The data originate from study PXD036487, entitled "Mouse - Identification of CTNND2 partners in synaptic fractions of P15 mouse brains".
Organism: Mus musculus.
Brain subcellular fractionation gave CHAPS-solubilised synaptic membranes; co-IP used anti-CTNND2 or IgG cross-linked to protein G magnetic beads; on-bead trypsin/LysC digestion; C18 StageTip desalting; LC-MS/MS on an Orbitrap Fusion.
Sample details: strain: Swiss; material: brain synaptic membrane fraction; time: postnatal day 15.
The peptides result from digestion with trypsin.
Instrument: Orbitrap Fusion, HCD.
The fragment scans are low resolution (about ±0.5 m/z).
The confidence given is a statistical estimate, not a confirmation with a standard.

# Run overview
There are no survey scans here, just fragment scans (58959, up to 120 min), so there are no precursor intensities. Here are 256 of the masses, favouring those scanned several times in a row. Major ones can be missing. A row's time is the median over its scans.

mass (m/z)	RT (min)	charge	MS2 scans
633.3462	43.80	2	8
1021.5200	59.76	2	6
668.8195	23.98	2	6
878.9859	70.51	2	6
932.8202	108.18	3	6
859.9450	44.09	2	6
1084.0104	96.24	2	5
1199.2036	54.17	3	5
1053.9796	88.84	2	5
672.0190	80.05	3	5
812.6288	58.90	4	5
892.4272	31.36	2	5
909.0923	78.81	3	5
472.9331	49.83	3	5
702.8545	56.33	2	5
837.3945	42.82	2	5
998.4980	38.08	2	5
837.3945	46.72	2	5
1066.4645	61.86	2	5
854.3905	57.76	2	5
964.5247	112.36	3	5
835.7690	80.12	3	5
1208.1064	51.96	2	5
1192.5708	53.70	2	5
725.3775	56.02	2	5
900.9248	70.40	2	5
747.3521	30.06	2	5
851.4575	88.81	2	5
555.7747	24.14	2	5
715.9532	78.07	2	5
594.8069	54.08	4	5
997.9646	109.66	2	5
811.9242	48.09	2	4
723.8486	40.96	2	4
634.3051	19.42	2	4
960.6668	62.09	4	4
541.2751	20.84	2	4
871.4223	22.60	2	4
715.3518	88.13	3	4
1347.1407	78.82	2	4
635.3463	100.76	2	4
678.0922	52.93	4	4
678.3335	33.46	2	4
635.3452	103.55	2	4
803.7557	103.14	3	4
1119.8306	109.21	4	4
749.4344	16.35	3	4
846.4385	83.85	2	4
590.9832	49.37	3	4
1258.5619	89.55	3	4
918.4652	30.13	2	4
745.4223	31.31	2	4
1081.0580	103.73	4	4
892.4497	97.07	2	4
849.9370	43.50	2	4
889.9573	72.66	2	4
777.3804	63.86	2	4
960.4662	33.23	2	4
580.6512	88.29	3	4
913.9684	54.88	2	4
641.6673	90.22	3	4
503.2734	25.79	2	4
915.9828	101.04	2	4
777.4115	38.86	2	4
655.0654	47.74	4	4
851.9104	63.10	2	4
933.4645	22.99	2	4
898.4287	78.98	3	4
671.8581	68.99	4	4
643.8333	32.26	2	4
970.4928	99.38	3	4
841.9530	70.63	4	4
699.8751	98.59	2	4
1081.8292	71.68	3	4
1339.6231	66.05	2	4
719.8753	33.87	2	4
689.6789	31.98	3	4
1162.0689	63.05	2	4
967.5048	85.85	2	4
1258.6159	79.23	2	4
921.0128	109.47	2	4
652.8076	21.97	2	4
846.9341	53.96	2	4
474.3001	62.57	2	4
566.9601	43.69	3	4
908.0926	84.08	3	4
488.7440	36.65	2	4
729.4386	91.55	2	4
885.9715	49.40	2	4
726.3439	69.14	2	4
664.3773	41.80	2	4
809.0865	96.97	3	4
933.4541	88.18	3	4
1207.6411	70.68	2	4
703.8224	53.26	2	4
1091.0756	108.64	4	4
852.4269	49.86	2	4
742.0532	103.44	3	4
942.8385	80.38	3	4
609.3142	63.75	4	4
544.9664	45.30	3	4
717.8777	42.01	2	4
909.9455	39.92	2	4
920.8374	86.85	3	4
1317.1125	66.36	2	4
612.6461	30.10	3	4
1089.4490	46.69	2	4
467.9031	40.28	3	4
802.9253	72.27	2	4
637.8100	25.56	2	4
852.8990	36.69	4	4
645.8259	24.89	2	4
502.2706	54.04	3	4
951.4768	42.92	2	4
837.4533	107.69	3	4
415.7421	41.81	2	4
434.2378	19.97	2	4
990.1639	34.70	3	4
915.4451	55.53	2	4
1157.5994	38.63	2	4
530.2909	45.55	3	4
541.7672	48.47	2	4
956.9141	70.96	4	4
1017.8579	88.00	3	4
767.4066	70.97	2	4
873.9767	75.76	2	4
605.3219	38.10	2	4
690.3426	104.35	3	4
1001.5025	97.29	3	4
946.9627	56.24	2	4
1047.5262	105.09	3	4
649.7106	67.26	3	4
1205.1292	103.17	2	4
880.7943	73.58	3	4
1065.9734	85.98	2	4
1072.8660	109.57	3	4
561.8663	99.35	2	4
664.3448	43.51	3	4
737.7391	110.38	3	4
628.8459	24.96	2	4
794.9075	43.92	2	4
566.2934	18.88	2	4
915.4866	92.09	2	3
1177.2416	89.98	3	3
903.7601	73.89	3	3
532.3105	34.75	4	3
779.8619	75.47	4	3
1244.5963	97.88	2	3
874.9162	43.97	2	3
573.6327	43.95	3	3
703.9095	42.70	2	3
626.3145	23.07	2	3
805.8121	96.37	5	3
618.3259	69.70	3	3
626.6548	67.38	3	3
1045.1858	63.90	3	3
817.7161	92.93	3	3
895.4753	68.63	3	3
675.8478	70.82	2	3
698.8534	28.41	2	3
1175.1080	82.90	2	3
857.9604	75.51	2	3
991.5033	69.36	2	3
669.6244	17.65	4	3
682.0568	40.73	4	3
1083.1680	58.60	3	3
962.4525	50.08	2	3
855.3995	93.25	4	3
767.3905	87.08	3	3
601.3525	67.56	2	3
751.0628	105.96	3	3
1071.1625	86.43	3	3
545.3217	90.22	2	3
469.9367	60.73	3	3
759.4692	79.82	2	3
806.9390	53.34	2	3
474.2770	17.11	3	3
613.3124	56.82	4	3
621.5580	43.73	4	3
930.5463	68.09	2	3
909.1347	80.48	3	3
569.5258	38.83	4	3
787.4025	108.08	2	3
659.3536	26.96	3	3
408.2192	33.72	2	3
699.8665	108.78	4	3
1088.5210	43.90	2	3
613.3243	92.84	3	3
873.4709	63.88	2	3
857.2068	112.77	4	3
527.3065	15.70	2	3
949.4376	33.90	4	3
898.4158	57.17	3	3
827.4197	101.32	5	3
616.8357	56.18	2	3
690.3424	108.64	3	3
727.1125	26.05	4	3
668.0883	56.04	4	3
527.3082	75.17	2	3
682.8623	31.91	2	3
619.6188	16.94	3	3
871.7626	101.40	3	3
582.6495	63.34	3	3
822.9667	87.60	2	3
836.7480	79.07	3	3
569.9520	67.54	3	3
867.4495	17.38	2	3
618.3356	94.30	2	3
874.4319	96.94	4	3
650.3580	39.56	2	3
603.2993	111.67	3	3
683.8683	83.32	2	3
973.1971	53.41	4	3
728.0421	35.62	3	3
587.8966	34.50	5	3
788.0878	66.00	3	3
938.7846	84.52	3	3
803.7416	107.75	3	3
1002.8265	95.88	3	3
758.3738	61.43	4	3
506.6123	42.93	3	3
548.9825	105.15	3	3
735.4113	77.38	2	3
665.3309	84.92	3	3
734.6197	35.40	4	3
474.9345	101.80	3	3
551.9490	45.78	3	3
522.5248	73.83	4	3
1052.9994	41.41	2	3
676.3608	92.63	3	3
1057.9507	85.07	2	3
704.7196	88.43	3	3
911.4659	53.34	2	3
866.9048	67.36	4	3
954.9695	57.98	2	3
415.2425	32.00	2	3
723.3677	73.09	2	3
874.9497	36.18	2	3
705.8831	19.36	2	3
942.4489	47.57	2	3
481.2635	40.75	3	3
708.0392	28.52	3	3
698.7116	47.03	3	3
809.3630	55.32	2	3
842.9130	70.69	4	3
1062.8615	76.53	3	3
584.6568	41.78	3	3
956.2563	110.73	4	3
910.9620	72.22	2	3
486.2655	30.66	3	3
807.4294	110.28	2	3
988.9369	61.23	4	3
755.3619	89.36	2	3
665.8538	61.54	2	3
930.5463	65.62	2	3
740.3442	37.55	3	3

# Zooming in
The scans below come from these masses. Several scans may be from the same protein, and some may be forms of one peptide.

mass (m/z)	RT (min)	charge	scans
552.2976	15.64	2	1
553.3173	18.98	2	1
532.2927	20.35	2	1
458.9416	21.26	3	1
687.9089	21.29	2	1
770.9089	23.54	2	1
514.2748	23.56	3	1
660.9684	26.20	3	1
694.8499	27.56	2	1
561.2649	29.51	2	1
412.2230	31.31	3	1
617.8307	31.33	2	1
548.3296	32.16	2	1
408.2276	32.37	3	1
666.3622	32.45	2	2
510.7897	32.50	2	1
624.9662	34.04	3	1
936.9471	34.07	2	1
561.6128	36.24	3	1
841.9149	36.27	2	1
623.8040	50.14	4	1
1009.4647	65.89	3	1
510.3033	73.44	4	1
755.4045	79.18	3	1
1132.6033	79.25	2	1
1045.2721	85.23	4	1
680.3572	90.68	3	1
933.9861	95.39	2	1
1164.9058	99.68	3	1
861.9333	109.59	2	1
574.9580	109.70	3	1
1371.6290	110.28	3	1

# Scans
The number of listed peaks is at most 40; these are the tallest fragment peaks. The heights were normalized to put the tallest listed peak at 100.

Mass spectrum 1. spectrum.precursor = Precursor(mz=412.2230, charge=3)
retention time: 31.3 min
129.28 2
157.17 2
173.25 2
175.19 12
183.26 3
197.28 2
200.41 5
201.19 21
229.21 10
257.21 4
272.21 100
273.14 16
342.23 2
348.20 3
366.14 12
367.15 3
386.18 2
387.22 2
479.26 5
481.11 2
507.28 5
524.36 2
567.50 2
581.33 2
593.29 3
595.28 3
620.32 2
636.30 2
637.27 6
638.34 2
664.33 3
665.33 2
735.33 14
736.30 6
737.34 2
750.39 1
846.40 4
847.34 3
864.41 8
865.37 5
Peptide matches:
1) VEAANIHIDPR (very strong)
Source protein: Cadherin-8 (Cdh8, P97291)
Ions assigned:
272.21  y2
201.19  a2
735.33  b7
175.19  y1
229.21  b2
864.41  y7
637.27  y5
736.30  b7 iso1
865.37  y7 iso1
620.32  y5-NH3
581.33  b6-NH3
157.17  y1-H2O
638.34  y5 iso1
750.39  y6

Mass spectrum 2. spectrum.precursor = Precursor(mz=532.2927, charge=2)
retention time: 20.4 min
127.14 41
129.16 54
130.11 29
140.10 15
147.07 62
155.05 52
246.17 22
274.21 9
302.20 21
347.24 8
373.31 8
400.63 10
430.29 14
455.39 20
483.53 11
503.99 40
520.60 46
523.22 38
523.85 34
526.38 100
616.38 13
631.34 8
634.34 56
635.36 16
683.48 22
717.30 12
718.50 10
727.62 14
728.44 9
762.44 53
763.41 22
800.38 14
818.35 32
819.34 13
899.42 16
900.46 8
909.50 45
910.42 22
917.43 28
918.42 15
Peptide matches:
1) GPFKDTATVK (very strong)
Source protein: Cadherin-8 (Cdh8, P97291) (or a close relative)
Ions assigned:
147.07  y1
634.34  y6
129.16  y1-H2O
762.44  y7
155.05  b2
909.50  y8
127.14  a2
503.99  y9++
523.22  precursor-H2O++
818.35  b8
917.43  b9
763.41  y7 iso1
910.42  y8 iso1
246.17  y2
302.20  b3
455.39  y8++
635.36  y6 iso1
899.42  b9-H2O
918.42  b9 iso1
800.38  b8-H2O
430.29  b4
616.38  y6-H2O
819.34  b8 iso1
717.30  b7
274.21  a3
347.24  y3

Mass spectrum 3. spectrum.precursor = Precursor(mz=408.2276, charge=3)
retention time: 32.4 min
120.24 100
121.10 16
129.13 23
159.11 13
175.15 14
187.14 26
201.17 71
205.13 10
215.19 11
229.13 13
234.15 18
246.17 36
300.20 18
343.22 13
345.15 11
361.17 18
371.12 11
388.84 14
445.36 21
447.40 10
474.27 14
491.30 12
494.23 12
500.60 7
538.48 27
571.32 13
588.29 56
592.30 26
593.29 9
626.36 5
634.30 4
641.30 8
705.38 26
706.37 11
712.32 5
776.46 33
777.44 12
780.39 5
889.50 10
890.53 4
Peptide matches:
1) FGELALTKESK (very strong)
Source protein: Trifunctional enzyme subunit alpha, mitochondrial (Hadha, Q8BMS1)
Ions assigned:
120.24  immonium F
246.17  y4++
776.46  y7
538.48  y10++
705.38  y6
592.30  y5
187.14  b2-H2O
129.13  y1-H2O
445.36  y8++
234.15  y2
388.84  y7++
474.27  y4-NH3
491.30  y4
777.44  y7 iso1
706.37  y6 iso1
345.15  y3-H2O
205.13  b2
889.50  y8
593.29  y5 iso1
890.53  y8 iso1

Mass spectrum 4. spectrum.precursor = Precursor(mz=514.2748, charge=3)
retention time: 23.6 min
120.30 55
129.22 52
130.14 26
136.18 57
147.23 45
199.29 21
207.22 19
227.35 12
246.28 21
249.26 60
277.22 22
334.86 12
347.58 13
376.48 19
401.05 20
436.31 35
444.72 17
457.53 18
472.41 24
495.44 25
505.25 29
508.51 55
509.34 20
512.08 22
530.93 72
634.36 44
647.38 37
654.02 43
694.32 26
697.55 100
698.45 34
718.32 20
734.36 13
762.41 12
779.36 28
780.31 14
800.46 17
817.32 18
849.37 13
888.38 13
Against scan 2, the neutral mass is about 477.23 Da heavier. The peaks in common include scan 2's y1, y2, y6 and y7. Moved by the same mass: that scan's b3 to 779.36 (b7 here).
Peptide matches:
1) FSSRGPFKDTATVK (very strong)
Source protein: Cadherin-8 (Cdh8, P97291)
Ions assigned:
697.55  y13++
120.30  immonium F
508.51  precursor-H2O+++
129.22  y1-H2O
147.23  y1
634.36  y6
654.02  y12++
436.31  y12+++
779.36  b7
512.08  b9++
246.28  y2
207.22  a2
780.31  b7 iso1
762.41  y7

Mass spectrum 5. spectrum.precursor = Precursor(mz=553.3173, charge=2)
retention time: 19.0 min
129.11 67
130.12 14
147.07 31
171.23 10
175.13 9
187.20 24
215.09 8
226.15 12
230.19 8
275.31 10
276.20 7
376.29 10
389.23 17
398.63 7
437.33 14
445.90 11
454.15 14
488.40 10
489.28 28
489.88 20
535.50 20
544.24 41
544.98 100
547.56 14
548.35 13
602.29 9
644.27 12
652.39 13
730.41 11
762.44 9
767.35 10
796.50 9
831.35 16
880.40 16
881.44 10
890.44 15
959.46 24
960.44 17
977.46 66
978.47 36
Peptide matches:
1) KPLDFETKK (very strong)
Source protein: Cadherin-8 (Cdh8, P97291) (or a close relative)
Ions assigned:
129.11  y1-H2O
977.46  y8
544.24  precursor-H2O++
978.47  y8 iso1
147.07  y1
489.28  y8++
959.46  b8
831.35  b7
880.40  y7
454.15  b4
652.39  y5
226.15  b2
730.41  b6
376.29  y3
881.44  y7 iso1
767.35  y6

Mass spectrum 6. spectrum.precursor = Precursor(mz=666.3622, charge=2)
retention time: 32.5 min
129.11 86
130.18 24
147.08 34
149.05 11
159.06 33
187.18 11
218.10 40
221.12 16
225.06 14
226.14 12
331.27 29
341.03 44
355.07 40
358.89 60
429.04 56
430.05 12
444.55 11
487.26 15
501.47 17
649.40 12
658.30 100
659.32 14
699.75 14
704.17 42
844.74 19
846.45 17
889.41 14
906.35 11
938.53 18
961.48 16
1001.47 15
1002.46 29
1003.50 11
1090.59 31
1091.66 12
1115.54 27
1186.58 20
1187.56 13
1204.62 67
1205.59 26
Peptide matches:
1) KNEDNSLSILAK (strong)
Source protein: Cadherin-8 (Cdh8, P97291)
Ions assigned:
658.30  precursor-NH3++
129.11  y1-H2O
218.10  y2
355.07  b3-NH3
147.08  y1
331.27  y3
1186.58  y11-NH3
501.47  b9++
1001.47  b9
487.26  b4
225.06  b2-H2O
1187.56  y11-NH3 iso1
444.55  y4 or b8++

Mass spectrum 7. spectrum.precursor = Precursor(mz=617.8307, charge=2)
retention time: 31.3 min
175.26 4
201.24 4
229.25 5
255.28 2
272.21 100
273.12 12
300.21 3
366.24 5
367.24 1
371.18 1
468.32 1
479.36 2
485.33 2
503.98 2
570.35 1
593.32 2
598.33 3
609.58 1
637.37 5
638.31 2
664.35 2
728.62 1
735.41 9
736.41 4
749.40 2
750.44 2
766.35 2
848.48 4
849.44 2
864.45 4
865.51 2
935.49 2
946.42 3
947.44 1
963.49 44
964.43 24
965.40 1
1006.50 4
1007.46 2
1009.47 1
The same neutral mass as scan 1, in a different charge state and at about the same time. The peaks in common include scan 1's b2, b7, y1, y5, y6 and y7.
Peptide matches:
1) VEAANIHIDPR (very strong)
Source protein: Cadherin-8 (Cdh8, P97291)
Ions assigned:
272.21  y2 or a3
963.49  b9
964.43  b9 iso1
735.41  b7
637.37  y5
229.25  b2
864.45  y7
175.26  y1
1006.50  y9
848.48  b8
201.24  a2
736.41  b7 iso1
598.33  b6
300.21  b3
946.42  b9-NH3
750.44  y6
503.98  y9++
1007.46  y9 iso1
485.33  b5
255.28  y2-NH3
638.31  y5 iso1
865.51  y7 iso1
849.44  b8 iso1
947.44  b9-NH3 iso1

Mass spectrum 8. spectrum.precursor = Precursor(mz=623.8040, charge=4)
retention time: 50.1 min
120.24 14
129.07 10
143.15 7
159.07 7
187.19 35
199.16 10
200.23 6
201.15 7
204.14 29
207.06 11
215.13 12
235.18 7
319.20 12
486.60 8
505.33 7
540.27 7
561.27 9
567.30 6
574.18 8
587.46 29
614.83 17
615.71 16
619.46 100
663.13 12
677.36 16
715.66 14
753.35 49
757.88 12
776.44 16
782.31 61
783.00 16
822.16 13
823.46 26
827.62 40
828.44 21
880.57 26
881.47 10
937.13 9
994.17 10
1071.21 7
Peptide matches:
1) FSIDRHTDLERQFNINADDGK as its M+1 isotope (very strong)
Source protein: Cadherin-8 (Cdh8, P97291)
Ions assigned:
782.31  y20+++
753.35  y19+++
187.19  y2-NH3
204.14  y2
587.46  b14+++
880.57  b14++
823.46  b13++
120.24  immonium F
715.66  y18+++
663.13  b16+++
319.20  y3
207.06  a2
994.17  b16++
129.07  y1-H2O
561.27  y10++
937.13  y16++ or b15++
505.33  y5
235.18  b2

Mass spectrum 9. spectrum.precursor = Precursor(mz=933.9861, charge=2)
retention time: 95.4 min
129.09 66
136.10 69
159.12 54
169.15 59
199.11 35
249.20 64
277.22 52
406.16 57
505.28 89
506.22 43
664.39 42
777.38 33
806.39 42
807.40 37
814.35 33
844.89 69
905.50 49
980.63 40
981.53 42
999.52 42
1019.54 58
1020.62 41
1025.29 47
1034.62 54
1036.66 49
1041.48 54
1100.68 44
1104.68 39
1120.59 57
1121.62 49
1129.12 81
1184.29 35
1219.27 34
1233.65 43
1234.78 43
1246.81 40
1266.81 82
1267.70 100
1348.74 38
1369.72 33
Peptide matches:
1) YLELDLTNGALFVNER (very strong)
Source protein: Protocadherin alpha C2 (Pcdhac2, Q91Y09)
Ions assigned:
249.20  a2
1019.54  y9
406.16  b3
1120.59  y10
277.22  b2
905.50  y8
1121.62  y10 iso1
1233.65  y11
664.39  y5
1020.62  y9 iso1
1348.74  y12
777.38  y6

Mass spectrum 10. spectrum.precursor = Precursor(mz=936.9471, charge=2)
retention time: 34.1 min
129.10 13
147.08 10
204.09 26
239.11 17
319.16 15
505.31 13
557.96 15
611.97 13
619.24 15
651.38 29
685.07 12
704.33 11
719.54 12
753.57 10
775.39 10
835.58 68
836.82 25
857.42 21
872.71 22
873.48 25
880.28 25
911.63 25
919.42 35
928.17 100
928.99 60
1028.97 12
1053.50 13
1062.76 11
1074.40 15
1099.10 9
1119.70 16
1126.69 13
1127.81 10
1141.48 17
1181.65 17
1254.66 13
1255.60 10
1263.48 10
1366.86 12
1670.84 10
Peptide matches:
1) HTDLERQFNINADDGK (very strong)
Source protein: Cadherin-8 (Cdh8, P97291)
Ions assigned:
928.17  precursor-H2O++
835.58  b14++
204.09  y2
880.28  b7
1141.48  b9
239.11  b2
619.24  y6
319.16  y3
505.31  y5
129.10  y1-H2O
1254.66  b10
685.07  b11++
704.33  y12++
1255.60  b10 iso1
147.08  y1

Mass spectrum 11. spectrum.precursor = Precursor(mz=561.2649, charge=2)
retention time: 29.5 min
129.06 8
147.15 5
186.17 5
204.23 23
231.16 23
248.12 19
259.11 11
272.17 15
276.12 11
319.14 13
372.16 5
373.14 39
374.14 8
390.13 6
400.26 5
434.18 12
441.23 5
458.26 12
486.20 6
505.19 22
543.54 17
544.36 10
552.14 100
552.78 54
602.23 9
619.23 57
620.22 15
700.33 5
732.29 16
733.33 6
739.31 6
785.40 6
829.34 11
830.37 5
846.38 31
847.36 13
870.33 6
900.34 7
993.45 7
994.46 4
Against scan 10, this peptide measures about 751.36 Da lighter. Shared peaks include that scan's y1, y2, y3, y5 and y6. Moved by the same mass: scan 10's b9 to 390.13 (b3 here).
Peptide matches:
1) QFNINADDGK (very strong)
Source protein: Cadherin-8 (Cdh8, P97291)
Ions assigned:
552.14  precursor-H2O++
619.23  y6
373.14  b3-NH3
846.38  y8
204.23  y2
505.19  y5
248.12  a2
732.29  y7
620.22  y6 iso1
319.14  y3
847.36  y8 iso1
434.18  y4
259.11  b2-NH3
829.34  y8-NH3
276.12  b2
602.23  y6-NH3
374.14  b3-NH3 iso1
129.06  y1-H2O
900.34  b8-H2O
993.45  y9
785.40  b7-H2O
486.20  b4-NH3
733.33  y7 iso1
390.13  b3
147.15  y1
830.37  y8-NH3 iso1
372.16  b3-H2O
186.17  y2-H2O
994.46  y9 iso1

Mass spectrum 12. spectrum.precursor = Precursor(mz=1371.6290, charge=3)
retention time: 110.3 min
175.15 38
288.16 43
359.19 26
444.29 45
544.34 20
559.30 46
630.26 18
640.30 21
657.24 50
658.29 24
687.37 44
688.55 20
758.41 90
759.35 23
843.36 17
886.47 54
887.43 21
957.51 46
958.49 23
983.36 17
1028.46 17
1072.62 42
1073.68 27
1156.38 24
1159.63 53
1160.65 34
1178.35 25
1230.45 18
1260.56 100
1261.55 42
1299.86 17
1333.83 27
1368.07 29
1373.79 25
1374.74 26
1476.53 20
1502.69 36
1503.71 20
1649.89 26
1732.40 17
Peptide matches:
1) ANDQDIGENAQSSYDIIDGDGTALFEITSDAQAQDGVIR (very strong)
Source protein: Cadherin-8 (Cdh8, P97291)
Ions assigned:
1260.56  y12
758.41  y7
886.47  y8
1159.63  y11
657.24  b6
559.30  y5
957.51  y9
444.29  y4
687.37  y6
288.16  y2
1261.55  y12 iso1
1072.62  y10
175.15  y1
1502.69  y14
1160.65  y11 iso1
1073.68  y10 iso1
1374.74  y13 iso1
1649.89  y15
1373.79  y13
1156.38  b11
658.29  b6 iso1
958.49  y9 iso1
759.35  y7 iso1
640.30  b6-NH3
887.43  y8 iso1
688.55  y6 iso1
544.34  b5
1476.53  b14-NH3
1503.71  y14 iso1
843.36  b8
1028.46  b10

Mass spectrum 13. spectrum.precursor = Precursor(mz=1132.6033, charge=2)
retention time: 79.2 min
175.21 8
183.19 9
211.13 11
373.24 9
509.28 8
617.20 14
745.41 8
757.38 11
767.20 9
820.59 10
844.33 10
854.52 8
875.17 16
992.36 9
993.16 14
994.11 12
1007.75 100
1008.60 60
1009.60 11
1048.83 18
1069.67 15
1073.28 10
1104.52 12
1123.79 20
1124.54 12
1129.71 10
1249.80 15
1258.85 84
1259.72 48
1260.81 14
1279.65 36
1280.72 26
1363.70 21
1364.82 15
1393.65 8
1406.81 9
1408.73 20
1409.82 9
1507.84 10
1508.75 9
Peptide matches:
1) MGLVDQLVEPLGPGIKSPEER (strong)
Source protein: Trifunctional enzyme subunit alpha, mitochondrial (Hadha, Q8BMS1)
Ions assigned:
1279.65  y12
1280.72  y12 iso1
1123.79  precursor-H2O++
1408.73  y13
875.17  y16++
1069.67  y10
617.20  y5
757.38  b7
1507.84  y14
1406.81  b14
373.24  a4
1508.75  y14 iso1
1409.82  y13 iso1
175.21  y1
745.41  y6

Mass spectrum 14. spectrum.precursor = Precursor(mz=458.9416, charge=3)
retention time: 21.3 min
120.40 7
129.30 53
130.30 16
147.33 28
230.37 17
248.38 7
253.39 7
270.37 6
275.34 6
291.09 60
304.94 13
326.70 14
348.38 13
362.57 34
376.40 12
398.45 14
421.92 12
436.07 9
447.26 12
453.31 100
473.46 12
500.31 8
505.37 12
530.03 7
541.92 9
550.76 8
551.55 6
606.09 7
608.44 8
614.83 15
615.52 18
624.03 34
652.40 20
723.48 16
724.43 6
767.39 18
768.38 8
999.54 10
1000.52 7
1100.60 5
Against scan 5, the neutral mass is about 269.18 Da heavier. The peaks in common include that scan's y1, y3, y5 and y6. Shifted by that mass: that scan's b4 to 723.48 (b6 here), b6 to 999.54 (b8 here), b7 to 1100.60 (b9 here).
Peptide matches:
1) LRKPLDFETKK (very strong)
Source protein: Cadherin-8 (Cdh8, P97291)
Ions assigned:
453.31  precursor-H2O+++
291.09  b7+++
362.57  b6++
147.33  y1
652.40  y5
767.39  y6
723.48  b6
614.83  b10++
326.70  y5++ or y8+++
398.45  b3
304.94  b5++
505.37  y4
376.40  y3
999.54  b8
436.07  b7++
541.92  b9-H2O++
768.38  y6 iso1
500.31  b8++
608.44  b5
550.76  b9++
606.09  b10-H2O++
248.38  b4++
1000.52  b8 iso1
270.37  b2
724.43  b6 iso1
275.34  y2
1100.60  b9

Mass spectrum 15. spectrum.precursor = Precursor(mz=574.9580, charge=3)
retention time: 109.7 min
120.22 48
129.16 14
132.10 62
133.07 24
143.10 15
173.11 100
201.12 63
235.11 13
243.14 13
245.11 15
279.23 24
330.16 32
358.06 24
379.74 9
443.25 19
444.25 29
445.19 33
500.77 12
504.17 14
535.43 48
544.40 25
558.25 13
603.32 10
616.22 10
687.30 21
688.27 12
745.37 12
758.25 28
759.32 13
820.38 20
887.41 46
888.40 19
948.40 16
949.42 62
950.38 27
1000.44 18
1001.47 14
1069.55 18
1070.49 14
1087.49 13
Peptide matches:
1) AAGKDPFAELSLEDFL (very strong)
Source protein: Phosphatidylinositol binding clathrin assembly protein (Picalm, A0A1L1SUR7)
Ions assigned:
132.10  y1
120.22  immonium F
535.43  b11-H2O++
887.41  b9
444.25  b9++
758.25  b8
544.40  b11++
279.23  y2
687.30  b7
443.25  b5
888.40  b9 iso1
1069.55  b11-H2O
1000.44  b10
143.10  b2
1070.49  b11-H2O iso1
1001.47  b10 iso1
1087.49  b11
759.32  b8 iso1
688.27  b7 iso1
500.77  b10++
379.74  b8++

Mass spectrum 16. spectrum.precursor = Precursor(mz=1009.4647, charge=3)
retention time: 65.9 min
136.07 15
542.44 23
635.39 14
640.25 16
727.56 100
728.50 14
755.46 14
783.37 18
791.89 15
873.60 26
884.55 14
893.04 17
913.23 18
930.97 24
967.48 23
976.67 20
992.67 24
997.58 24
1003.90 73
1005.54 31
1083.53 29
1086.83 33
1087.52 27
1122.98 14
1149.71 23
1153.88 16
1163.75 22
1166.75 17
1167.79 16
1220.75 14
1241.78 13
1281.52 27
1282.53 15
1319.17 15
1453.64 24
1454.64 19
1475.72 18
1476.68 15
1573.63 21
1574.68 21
Peptide matches:
1) FREFLETQDDYEPSWSLQDKYSSR (strong)
Source protein: ADP-ribosylation factor GTPase-activating protein 1 (Arfgap1, Q9EPJ9)
Ions assigned:
727.56  y12++
1083.53  y9
1281.52  b10
873.60  y14++
1453.64  y12
930.97  y15++
542.44  y9++
1573.63  b12
1574.68  b12 iso1
1454.64  y12 iso1
783.37  y13-NH3++ or y13-H2O++
640.25  y5
136.07  immonium Y
791.89  y13++
1282.53  b10 iso1
635.39  y10++
755.46  y6

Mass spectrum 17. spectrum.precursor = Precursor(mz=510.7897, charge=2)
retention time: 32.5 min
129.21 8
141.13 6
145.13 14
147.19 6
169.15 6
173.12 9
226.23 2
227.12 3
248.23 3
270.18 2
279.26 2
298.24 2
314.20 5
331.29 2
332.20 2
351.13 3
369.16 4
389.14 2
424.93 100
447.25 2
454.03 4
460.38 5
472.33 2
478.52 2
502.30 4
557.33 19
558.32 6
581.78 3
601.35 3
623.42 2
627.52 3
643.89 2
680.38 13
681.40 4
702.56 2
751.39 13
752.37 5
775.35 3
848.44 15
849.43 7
Peptide matches:
1) TAPAGYLVTK (very strong)
Source protein: Protocadherin alpha C2 (Pcdhac2, Q91Y09)
Ions assigned:
424.93  y8++
848.44  y8
145.13  a2
751.39  y7
680.38  y6
173.12  b2
129.21  y1-H2O
849.43  y8 iso1
147.19  y1
752.37  y7 iso1
460.38  y4
681.40  y6 iso1
248.23  y2
623.42  y5
270.18  b3

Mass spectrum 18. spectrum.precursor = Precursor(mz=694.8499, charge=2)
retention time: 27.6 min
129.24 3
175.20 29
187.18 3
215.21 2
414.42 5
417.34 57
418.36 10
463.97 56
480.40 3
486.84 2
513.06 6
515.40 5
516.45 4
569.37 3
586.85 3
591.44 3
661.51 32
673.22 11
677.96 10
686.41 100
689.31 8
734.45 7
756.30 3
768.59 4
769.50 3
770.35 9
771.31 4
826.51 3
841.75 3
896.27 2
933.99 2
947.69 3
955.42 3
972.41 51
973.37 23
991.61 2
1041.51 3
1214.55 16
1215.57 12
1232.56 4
Peptide matches:
1) FSIDRHTDLER (very strong)
Source protein: Cadherin-8 (Cdh8, P97291)
Ions assigned:
417.34  y3
463.97  y7++
972.41  b8
175.20  y1
973.37  b8 iso1
1214.55  b10
1215.57  b10 iso1
418.36  y3 iso1
770.35  y6
771.31  y6 iso1
1041.51  y8
756.30  b6
955.42  b8-NH3
486.84  b8++

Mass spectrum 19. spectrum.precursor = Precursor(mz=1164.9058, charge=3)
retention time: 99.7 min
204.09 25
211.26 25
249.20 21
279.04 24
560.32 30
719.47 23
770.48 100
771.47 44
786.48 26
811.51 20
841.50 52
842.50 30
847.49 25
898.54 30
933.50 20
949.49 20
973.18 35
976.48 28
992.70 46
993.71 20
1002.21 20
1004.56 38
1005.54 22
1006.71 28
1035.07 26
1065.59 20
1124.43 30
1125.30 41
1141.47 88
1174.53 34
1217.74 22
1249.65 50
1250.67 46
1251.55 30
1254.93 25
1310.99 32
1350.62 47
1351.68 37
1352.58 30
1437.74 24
Peptide matches:
1) MFILDKVEGDTCSLNEFSITGSTYAPIGEVQK (strong)
Source protein: Sarcoplasmic/endoplasmic reticulum calcium ATPase 2 (Atp2a2, O55143)
Ions assigned:
770.48  y7
841.50  y8
1249.65  y12 or b11
1350.62  y13
771.47  y7 iso1
1004.56  y9
1351.68  y13 iso1
842.50  y8 iso1
898.54  b16++
560.32  y5
976.48  b8
1006.71  b18-H2O++
847.49  b7
279.04  b2
1005.54  y9 iso1

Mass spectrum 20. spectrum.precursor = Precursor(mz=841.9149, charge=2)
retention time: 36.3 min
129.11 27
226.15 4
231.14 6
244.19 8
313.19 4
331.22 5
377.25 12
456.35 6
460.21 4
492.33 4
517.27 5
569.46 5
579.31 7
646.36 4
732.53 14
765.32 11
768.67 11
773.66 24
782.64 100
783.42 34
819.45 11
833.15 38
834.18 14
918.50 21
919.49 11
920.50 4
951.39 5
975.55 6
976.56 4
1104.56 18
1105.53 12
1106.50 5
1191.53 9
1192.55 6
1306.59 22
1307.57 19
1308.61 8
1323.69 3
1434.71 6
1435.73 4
Peptide matches:
1) RLGELYSVGESDKET (very strong)
Source protein: Cadherin-8 (Cdh8, P97291)
Ions assigned:
782.64  b14++
833.15  precursor-H2O++
129.11  a1
1306.59  b12
918.50  b8
1307.57  b12 iso1
1104.56  b10
732.53  b6
1105.53  b10 iso1
377.25  y3
919.49  b8 iso1
765.32  y7
819.45  b7
1191.53  b11
579.31  y5
231.14  y2-H2O
1434.71  b13
456.35  b4
1192.55  b11 iso1
975.55  b9
569.46  b5
951.39  y9
1435.73  b13 iso1
976.56  b9 iso1
492.33  y4

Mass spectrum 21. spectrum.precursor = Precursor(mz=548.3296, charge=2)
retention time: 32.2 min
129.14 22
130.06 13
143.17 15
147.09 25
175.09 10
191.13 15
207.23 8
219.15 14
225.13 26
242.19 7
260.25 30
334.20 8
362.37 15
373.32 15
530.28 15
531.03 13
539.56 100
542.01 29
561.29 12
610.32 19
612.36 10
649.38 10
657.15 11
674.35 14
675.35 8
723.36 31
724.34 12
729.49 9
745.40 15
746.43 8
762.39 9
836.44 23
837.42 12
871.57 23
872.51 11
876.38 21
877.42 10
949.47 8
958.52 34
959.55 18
Peptide matches:
1) HSTGNLIILK (very strong)
Source protein: Protocadherin alpha C2 (Pcdhac2, Q91Y09)
Ions assigned:
539.56  precursor-H2O++
958.52  y9
723.36  b7
260.25  y2
225.13  b2
147.09  y1
871.57  y8
836.44  b8
129.14  y1-H2O
610.32  b6
959.55  y9 iso1
362.37  b7++
373.32  y3
837.42  b8 iso1
724.34  b7 iso1
872.51  y8 iso1
949.47  b9
242.19  y2-H2O

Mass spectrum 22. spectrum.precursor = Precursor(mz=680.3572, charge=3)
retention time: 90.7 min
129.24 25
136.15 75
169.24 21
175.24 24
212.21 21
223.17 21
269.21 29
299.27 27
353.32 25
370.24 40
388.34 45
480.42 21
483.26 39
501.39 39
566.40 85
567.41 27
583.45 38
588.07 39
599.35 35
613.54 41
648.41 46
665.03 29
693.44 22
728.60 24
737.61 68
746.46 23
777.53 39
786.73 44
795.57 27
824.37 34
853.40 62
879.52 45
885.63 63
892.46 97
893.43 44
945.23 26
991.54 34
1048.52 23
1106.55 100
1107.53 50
Peptide matches:
1) QGLAPVPNGVDVDEFINVR (very strong)
Source protein: Cadherin-8 (Cdh8, P97291)
Ions assigned:
1106.55  y9
892.46  y7
566.40  b6
737.61  y13++
1107.53  y9 iso1
648.41  y5
388.34  y3
786.73  y14++
893.43  y7 iso1
370.24  b4
777.53  y6 or b8
483.26  y4-H2O
501.39  y4
991.54  y8
299.27  b3
567.41  b6 iso1
353.32  b4-NH3
175.24  y1
728.60  y13-H2O++
1048.52  b11

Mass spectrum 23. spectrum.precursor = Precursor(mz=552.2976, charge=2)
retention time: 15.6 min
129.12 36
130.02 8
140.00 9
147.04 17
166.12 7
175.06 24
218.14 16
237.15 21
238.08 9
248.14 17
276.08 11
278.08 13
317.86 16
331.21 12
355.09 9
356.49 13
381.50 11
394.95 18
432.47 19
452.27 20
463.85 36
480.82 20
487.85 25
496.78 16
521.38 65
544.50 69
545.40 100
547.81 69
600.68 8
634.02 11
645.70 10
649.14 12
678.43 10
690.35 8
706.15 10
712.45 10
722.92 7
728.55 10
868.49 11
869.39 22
Peptide matches: none found

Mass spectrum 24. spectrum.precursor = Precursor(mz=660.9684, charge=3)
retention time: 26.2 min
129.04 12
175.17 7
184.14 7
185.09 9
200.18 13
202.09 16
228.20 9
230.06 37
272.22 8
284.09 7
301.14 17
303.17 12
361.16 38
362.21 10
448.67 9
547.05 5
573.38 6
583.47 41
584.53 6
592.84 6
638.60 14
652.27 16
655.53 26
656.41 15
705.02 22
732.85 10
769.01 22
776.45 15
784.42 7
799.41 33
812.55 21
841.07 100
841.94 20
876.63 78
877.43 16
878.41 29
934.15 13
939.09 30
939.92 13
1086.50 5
Peptide matches:
1) NDAGSQNEPRQPNPDWR (very strong)
Source protein: Protocadherin alpha C2 (Pcdhac2, Q91Y09)
Ions assigned:
841.07  y14++
876.63  y15++
583.47  y9++
361.16  y2
230.06  b2
769.01  y12++
705.02  y11++ or b13++
812.55  y13++
301.14  b3
202.09  a2
934.15  y16++
362.21  y2 iso1
175.17  y1
784.42  y6
284.09  b3-NH3

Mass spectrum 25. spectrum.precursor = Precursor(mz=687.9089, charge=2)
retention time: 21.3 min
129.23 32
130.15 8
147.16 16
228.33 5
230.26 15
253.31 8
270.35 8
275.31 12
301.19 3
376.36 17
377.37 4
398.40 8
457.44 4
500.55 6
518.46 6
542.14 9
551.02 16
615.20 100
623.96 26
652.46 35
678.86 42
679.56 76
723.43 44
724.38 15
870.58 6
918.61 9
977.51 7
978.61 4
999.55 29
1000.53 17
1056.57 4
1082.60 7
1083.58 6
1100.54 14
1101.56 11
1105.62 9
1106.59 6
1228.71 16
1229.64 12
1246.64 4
The same neutral mass as scan 14, in a different charge state and at about the same time. Shared peaks include scan 14's b8++, b9, b9++, b10++, y1, y2, y3 and y5.
Peptide matches:
1) LRKPLDFETKK (very strong)
Source protein: Cadherin-8 (Cdh8, P97291)
Ions assigned:
615.20  b10++
723.43  b6
678.86  precursor-H2O++
652.46  y5
129.23  y1-H2O
999.55  b8
1000.53  b8 iso1
376.36  y3
551.02  b9++
1228.71  b10
147.16  y1
724.38  b6 iso1
1100.54  b9
275.31  y2
1229.64  b10 iso1
1101.56  b9 iso1
1105.62  y9
253.31  b2-NH3
398.40  b3
270.35  b2
1082.60  b9-H2O
977.51  y8
1106.59  y9 iso1
500.55  b8++
870.58  b7
978.61  y8 iso1
377.37  y3 iso1

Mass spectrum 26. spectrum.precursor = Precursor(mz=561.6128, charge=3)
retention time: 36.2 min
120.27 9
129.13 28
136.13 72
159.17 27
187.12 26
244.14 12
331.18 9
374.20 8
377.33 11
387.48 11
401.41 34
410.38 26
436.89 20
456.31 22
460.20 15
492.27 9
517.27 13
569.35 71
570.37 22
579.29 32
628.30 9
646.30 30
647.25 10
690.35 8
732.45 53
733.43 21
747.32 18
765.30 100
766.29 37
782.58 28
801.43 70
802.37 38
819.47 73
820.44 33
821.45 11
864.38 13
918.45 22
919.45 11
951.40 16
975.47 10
The same neutral mass as scan 20, in a different charge state and at about the same time. Recurring here: that scan's b8, b9, b14++, y3, y4, y5, y7 and y9.
Peptide matches:
1) RLGELYSVGESDKET (very strong)
Source protein: Cadherin-8 (Cdh8, P97291)
Ions assigned:
765.30  y7
819.47  b7
136.13  immonium Y
569.35  b5
801.43  b7-H2O
732.45  b6
802.37  b7-H2O iso1
766.29  y7 iso1
401.41  b7-H2O++
820.44  b7 iso1
579.29  y5
782.58  b14++
129.13  a1
410.38  b7++
570.37  b5 iso1
918.45  b8
456.31  b4
733.43  b6 iso1
747.32  y7-H2O
951.40  y9
460.20  b8++
864.38  y8
919.45  b8 iso1
377.33  y3
975.47  b9
492.27  y4
374.20  y7-H2O++
690.35  y6-H2O

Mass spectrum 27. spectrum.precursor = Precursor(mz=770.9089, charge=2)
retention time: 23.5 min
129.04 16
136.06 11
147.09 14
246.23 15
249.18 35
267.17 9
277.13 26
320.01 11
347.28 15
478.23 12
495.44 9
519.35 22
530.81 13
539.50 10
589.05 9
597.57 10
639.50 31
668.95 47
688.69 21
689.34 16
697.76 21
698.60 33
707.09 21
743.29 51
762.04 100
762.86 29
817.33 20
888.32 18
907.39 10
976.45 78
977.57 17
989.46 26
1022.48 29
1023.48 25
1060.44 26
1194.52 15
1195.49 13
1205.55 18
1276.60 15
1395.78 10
Relative to scan 2, the neutral mass is about 477.23 Da heavier. Shared peaks include scan 2's y1, y2 and y3. Shifted by that mass: that scan's b4 to 907.39 (b8 here), b7 to 1194.52 (b11 here).
Peptide matches:
1) FSSRGPFKDTATVK (very strong)
Source protein: Cadherin-8 (Cdh8, P97291)
Ions assigned:
762.04  precursor-H2O++
639.50  b12-H2O++
1022.48  b9
519.35  y5
697.76  y13++ or b13++
129.04  y1-H2O
246.23  y2
1194.52  b11
347.28  y3
147.09  y1
1195.49  b11 iso1
478.23  b4
907.39  b8

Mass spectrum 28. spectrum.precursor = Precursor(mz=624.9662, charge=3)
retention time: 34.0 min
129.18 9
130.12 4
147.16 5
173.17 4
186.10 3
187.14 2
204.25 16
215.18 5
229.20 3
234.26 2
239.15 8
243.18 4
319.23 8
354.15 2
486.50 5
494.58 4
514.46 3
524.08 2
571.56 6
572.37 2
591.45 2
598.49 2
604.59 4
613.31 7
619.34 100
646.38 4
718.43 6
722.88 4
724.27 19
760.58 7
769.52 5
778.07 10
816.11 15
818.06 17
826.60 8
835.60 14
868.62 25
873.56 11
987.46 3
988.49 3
Same neutral mass as scan 10, in a different charge state and at about the same time. Shared peaks include that scan's b2, b14++, y1, y2, y3 and y6.
Peptide matches:
1) HTDLERQFNINADDGK (very strong)
Source protein: Cadherin-8 (Cdh8, P97291)
Ions assigned:
619.34  y6
868.62  y15++
818.06  y14++
204.25  y2
835.60  b14++
778.07  b13++
129.18  y1-H2O
239.15  b2
319.23  y3
826.60  b14-H2O++
760.58  y13++
571.56  b9++
147.16  y1
186.10  y2-H2O
514.46  b8++
234.26  b4++
354.15  b3

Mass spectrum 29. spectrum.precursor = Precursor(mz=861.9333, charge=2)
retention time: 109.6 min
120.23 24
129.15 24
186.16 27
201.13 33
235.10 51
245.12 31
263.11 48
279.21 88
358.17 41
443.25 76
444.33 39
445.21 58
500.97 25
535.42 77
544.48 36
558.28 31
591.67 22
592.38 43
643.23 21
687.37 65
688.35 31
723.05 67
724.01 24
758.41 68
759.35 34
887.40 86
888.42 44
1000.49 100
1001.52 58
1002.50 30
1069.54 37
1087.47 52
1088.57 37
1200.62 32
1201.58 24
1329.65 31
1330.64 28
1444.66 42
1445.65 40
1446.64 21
The same neutral mass as scan 15, in a different charge state and at about the same time. Recurring here: that scan's b7, b8, b9, b10, b10++, b11, b11++ and y2.
Peptide matches:
1) AAGKDPFAELSLEDFL (very strong)
Source protein: Phosphatidylinositol binding clathrin assembly protein (Picalm, A0A1L1SUR7)
Ions assigned:
1000.49  b10
279.21  y2
887.40  b9
443.25  b5
758.41  b8
723.05  b14++
687.37  b7
1001.52  b10 iso1
1087.47  b11
888.42  b9 iso1
1444.66  b14
1445.65  b14 iso1
1069.54  b11-H2O
1088.57  b11 iso1
544.48  b11++
759.35  b8 iso1
1200.62  b12
688.35  b7 iso1
1329.65  b13
1330.64  b13 iso1
500.97  b10++
1201.58  b12 iso1
120.23  immonium F

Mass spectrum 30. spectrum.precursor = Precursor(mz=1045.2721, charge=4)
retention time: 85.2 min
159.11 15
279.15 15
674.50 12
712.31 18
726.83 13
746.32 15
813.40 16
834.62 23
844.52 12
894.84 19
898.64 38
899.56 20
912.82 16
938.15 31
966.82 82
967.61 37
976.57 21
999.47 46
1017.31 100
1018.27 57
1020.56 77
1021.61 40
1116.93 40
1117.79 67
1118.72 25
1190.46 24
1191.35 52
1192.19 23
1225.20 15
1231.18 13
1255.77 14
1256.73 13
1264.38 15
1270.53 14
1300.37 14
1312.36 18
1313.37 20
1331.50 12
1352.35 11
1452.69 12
Peptide matches:
1) MFILDKVEGDTCSLNEFSITGSTYAPIGEVQKDDKPVK as its M+3 isotope (strong)
Source protein: Sarcoplasmic/endoplasmic reticulum calcium ATPase 2 (Atp2a2, O55143)
Ions assigned:
1017.31  y19++
966.82  y18++
1116.93  y21++
898.64  b16++
938.15  y17++
1190.46  y22++
976.57  b8
894.84  y16++
1312.36  y24++
912.82  y25+++
279.15  b2
726.83  y13++
1452.69  y13

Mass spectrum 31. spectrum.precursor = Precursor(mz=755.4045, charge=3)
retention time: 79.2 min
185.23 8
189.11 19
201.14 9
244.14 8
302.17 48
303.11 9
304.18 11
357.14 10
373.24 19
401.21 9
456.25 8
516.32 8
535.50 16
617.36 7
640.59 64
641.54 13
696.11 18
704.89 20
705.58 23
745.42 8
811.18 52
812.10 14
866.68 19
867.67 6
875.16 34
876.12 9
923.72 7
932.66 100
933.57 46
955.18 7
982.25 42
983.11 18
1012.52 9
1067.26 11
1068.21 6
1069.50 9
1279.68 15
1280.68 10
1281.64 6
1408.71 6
Same neutral mass as scan 13, at another charge and at about the same time. Recurring here: scan 13's y5, y6, y10, y12, y13 and y16++.
Peptide matches:
1) MGLVDQLVEPLGPGIKSPEER (very strong)
Source protein: Trifunctional enzyme subunit alpha, mitochondrial (Hadha, Q8BMS1)
Ions assigned:
932.66  y17++
640.59  y12++
811.18  y15++
302.17  b3
982.25  y18++
875.16  y16++
704.89  y13++
373.24  a4 or y6++
189.11  b2
696.11  y13-H2O++
535.50  y10++
1279.68  y12
304.18  y2
1067.26  y20++
1280.68  y12 iso1
201.14  b4++
401.21  b4
1069.50  y10
1012.52  y9
745.42  y6
516.32  b5
617.36  y5
923.72  y17-H2O++
1408.71  y13

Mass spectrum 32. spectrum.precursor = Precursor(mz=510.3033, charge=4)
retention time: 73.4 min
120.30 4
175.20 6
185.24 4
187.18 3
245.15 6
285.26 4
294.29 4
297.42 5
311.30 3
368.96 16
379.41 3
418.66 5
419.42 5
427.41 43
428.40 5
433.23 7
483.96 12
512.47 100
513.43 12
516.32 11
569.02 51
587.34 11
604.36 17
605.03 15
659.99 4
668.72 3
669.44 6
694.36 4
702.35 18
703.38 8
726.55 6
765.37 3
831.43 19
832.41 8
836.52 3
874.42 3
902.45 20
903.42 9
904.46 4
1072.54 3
Peptide matches:
1) RVLFADEALGLPLAQLRR (very strong)
Source protein: Protein phosphatase 1 regulatory subunit 3F (Ppp1r3f, Q9JIG4)
Ions assigned:
512.47  y9++
569.02  y10++
427.41  y7++
902.45  b8
831.43  b7
702.35  b6
604.36  y11++
483.96  y8++
516.32  b4
587.34  b5
903.42  b8 iso1
832.41  b7 iso1
703.38  b6 iso1
175.20  y1
726.55  y13++
659.99  y12-H2O++
185.24  b3++
294.29  b5++
1072.54  b10
836.52  y7-NH3
874.42  a8

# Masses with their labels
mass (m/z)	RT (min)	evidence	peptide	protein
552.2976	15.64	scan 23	unknown	-
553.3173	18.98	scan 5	KPLDFETKK	Cdh8 (or a close relative)
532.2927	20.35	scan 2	GPFKDTATVK	Cdh8 (or a close relative)
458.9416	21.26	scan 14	LRKPLDFETKK	Cdh8
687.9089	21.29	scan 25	LRKPLDFETKK	Cdh8
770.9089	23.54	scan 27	FSSRGPFKDTATVK	Cdh8
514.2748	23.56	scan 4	FSSRGPFKDTATVK	Cdh8
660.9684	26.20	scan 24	NDAGSQNEPRQPNPDWR	Pcdhac2
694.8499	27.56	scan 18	FSIDRHTDLER	Cdh8
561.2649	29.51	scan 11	QFNINADDGK	Cdh8
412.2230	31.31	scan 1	VEAANIHIDPR	Cdh8
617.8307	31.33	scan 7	VEAANIHIDPR	Cdh8
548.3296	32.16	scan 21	HSTGNLIILK	Pcdhac2
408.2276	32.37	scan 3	FGELALTKESK	Hadha
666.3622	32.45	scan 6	KNEDNSLSILAK	Cdh8
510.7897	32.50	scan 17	TAPAGYLVTK	Pcdhac2
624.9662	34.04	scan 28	HTDLERQFNINADDGK	Cdh8
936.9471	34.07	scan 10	HTDLERQFNINADDGK	Cdh8
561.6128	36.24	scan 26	RLGELYSVGESDKET	Cdh8
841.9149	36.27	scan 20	RLGELYSVGESDKET	Cdh8
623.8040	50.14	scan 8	FSIDRHTDLERQFNINADDGK as its M+1 isotope	Cdh8
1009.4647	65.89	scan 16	FREFLETQDDYEPSWSLQDKYSSR	Arfgap1
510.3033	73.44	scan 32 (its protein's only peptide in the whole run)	RVLFADEALGLPLAQLRR	Ppp1r3f (rests on one peptide)
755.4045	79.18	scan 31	MGLVDQLVEPLGPGIKSPEER	Hadha
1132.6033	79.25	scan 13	MGLVDQLVEPLGPGIKSPEER	Hadha
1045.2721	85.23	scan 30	MFILDKVEGDTCSLNEFSITGSTYAPIGEVQKDDKPVK as its M+3 isotope	Atp2a2
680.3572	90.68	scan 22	QGLAPVPNGVDVDEFINVR	Cdh8
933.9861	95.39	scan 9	YLELDLTNGALFVNER	Pcdhac2
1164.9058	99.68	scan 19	MFILDKVEGDTCSLNEFSITGSTYAPIGEVQK	Atp2a2
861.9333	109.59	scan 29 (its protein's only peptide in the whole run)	AAGKDPFAELSLEDFL	Picalm (rests on one peptide)
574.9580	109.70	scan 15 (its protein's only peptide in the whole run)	AAGKDPFAELSLEDFL	Picalm (rests on one peptide)
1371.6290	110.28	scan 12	ANDQDIGENAQSSYDIIDGDGTALFEITSDAQAQDGVIR	Cdh8

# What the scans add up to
- Scans 1, 2, 4, 5, 6, 7, 8, 10, 11, 12, 14, 18, 20, 22, 25, 26, 27 and 28: 13 peptides of Cadherin-8 (Cdh8, P97291). These scans cover residues 300-349, 355-379, 427-447, 549-560, 710-728 and 785-799 of its 799 residues. 2 of the peptides could also come from a close relative.
- Scans 3, 13 and 31: 2 peptides of Trifunctional enzyme subunit alpha, mitochondrial (Hadha, Q8BMS1). These scans cover residues 215-235 and 327-337 of its 763 residues.
- Scans 9, 17, 21 and 24: 4 peptides of Protocadherin alpha C2 (Pcdhac2, Q91Y09). These scans cover residues 88-103, 596-605 and 837-863 of its 1006 residues.
- Scans 19 and 30: 2 peptides of Sarcoplasmic/endoplasmic reticulum calcium ATPase 2 (Atp2a2, O55143). These scans cover residues 366-403 of its 1044 residues.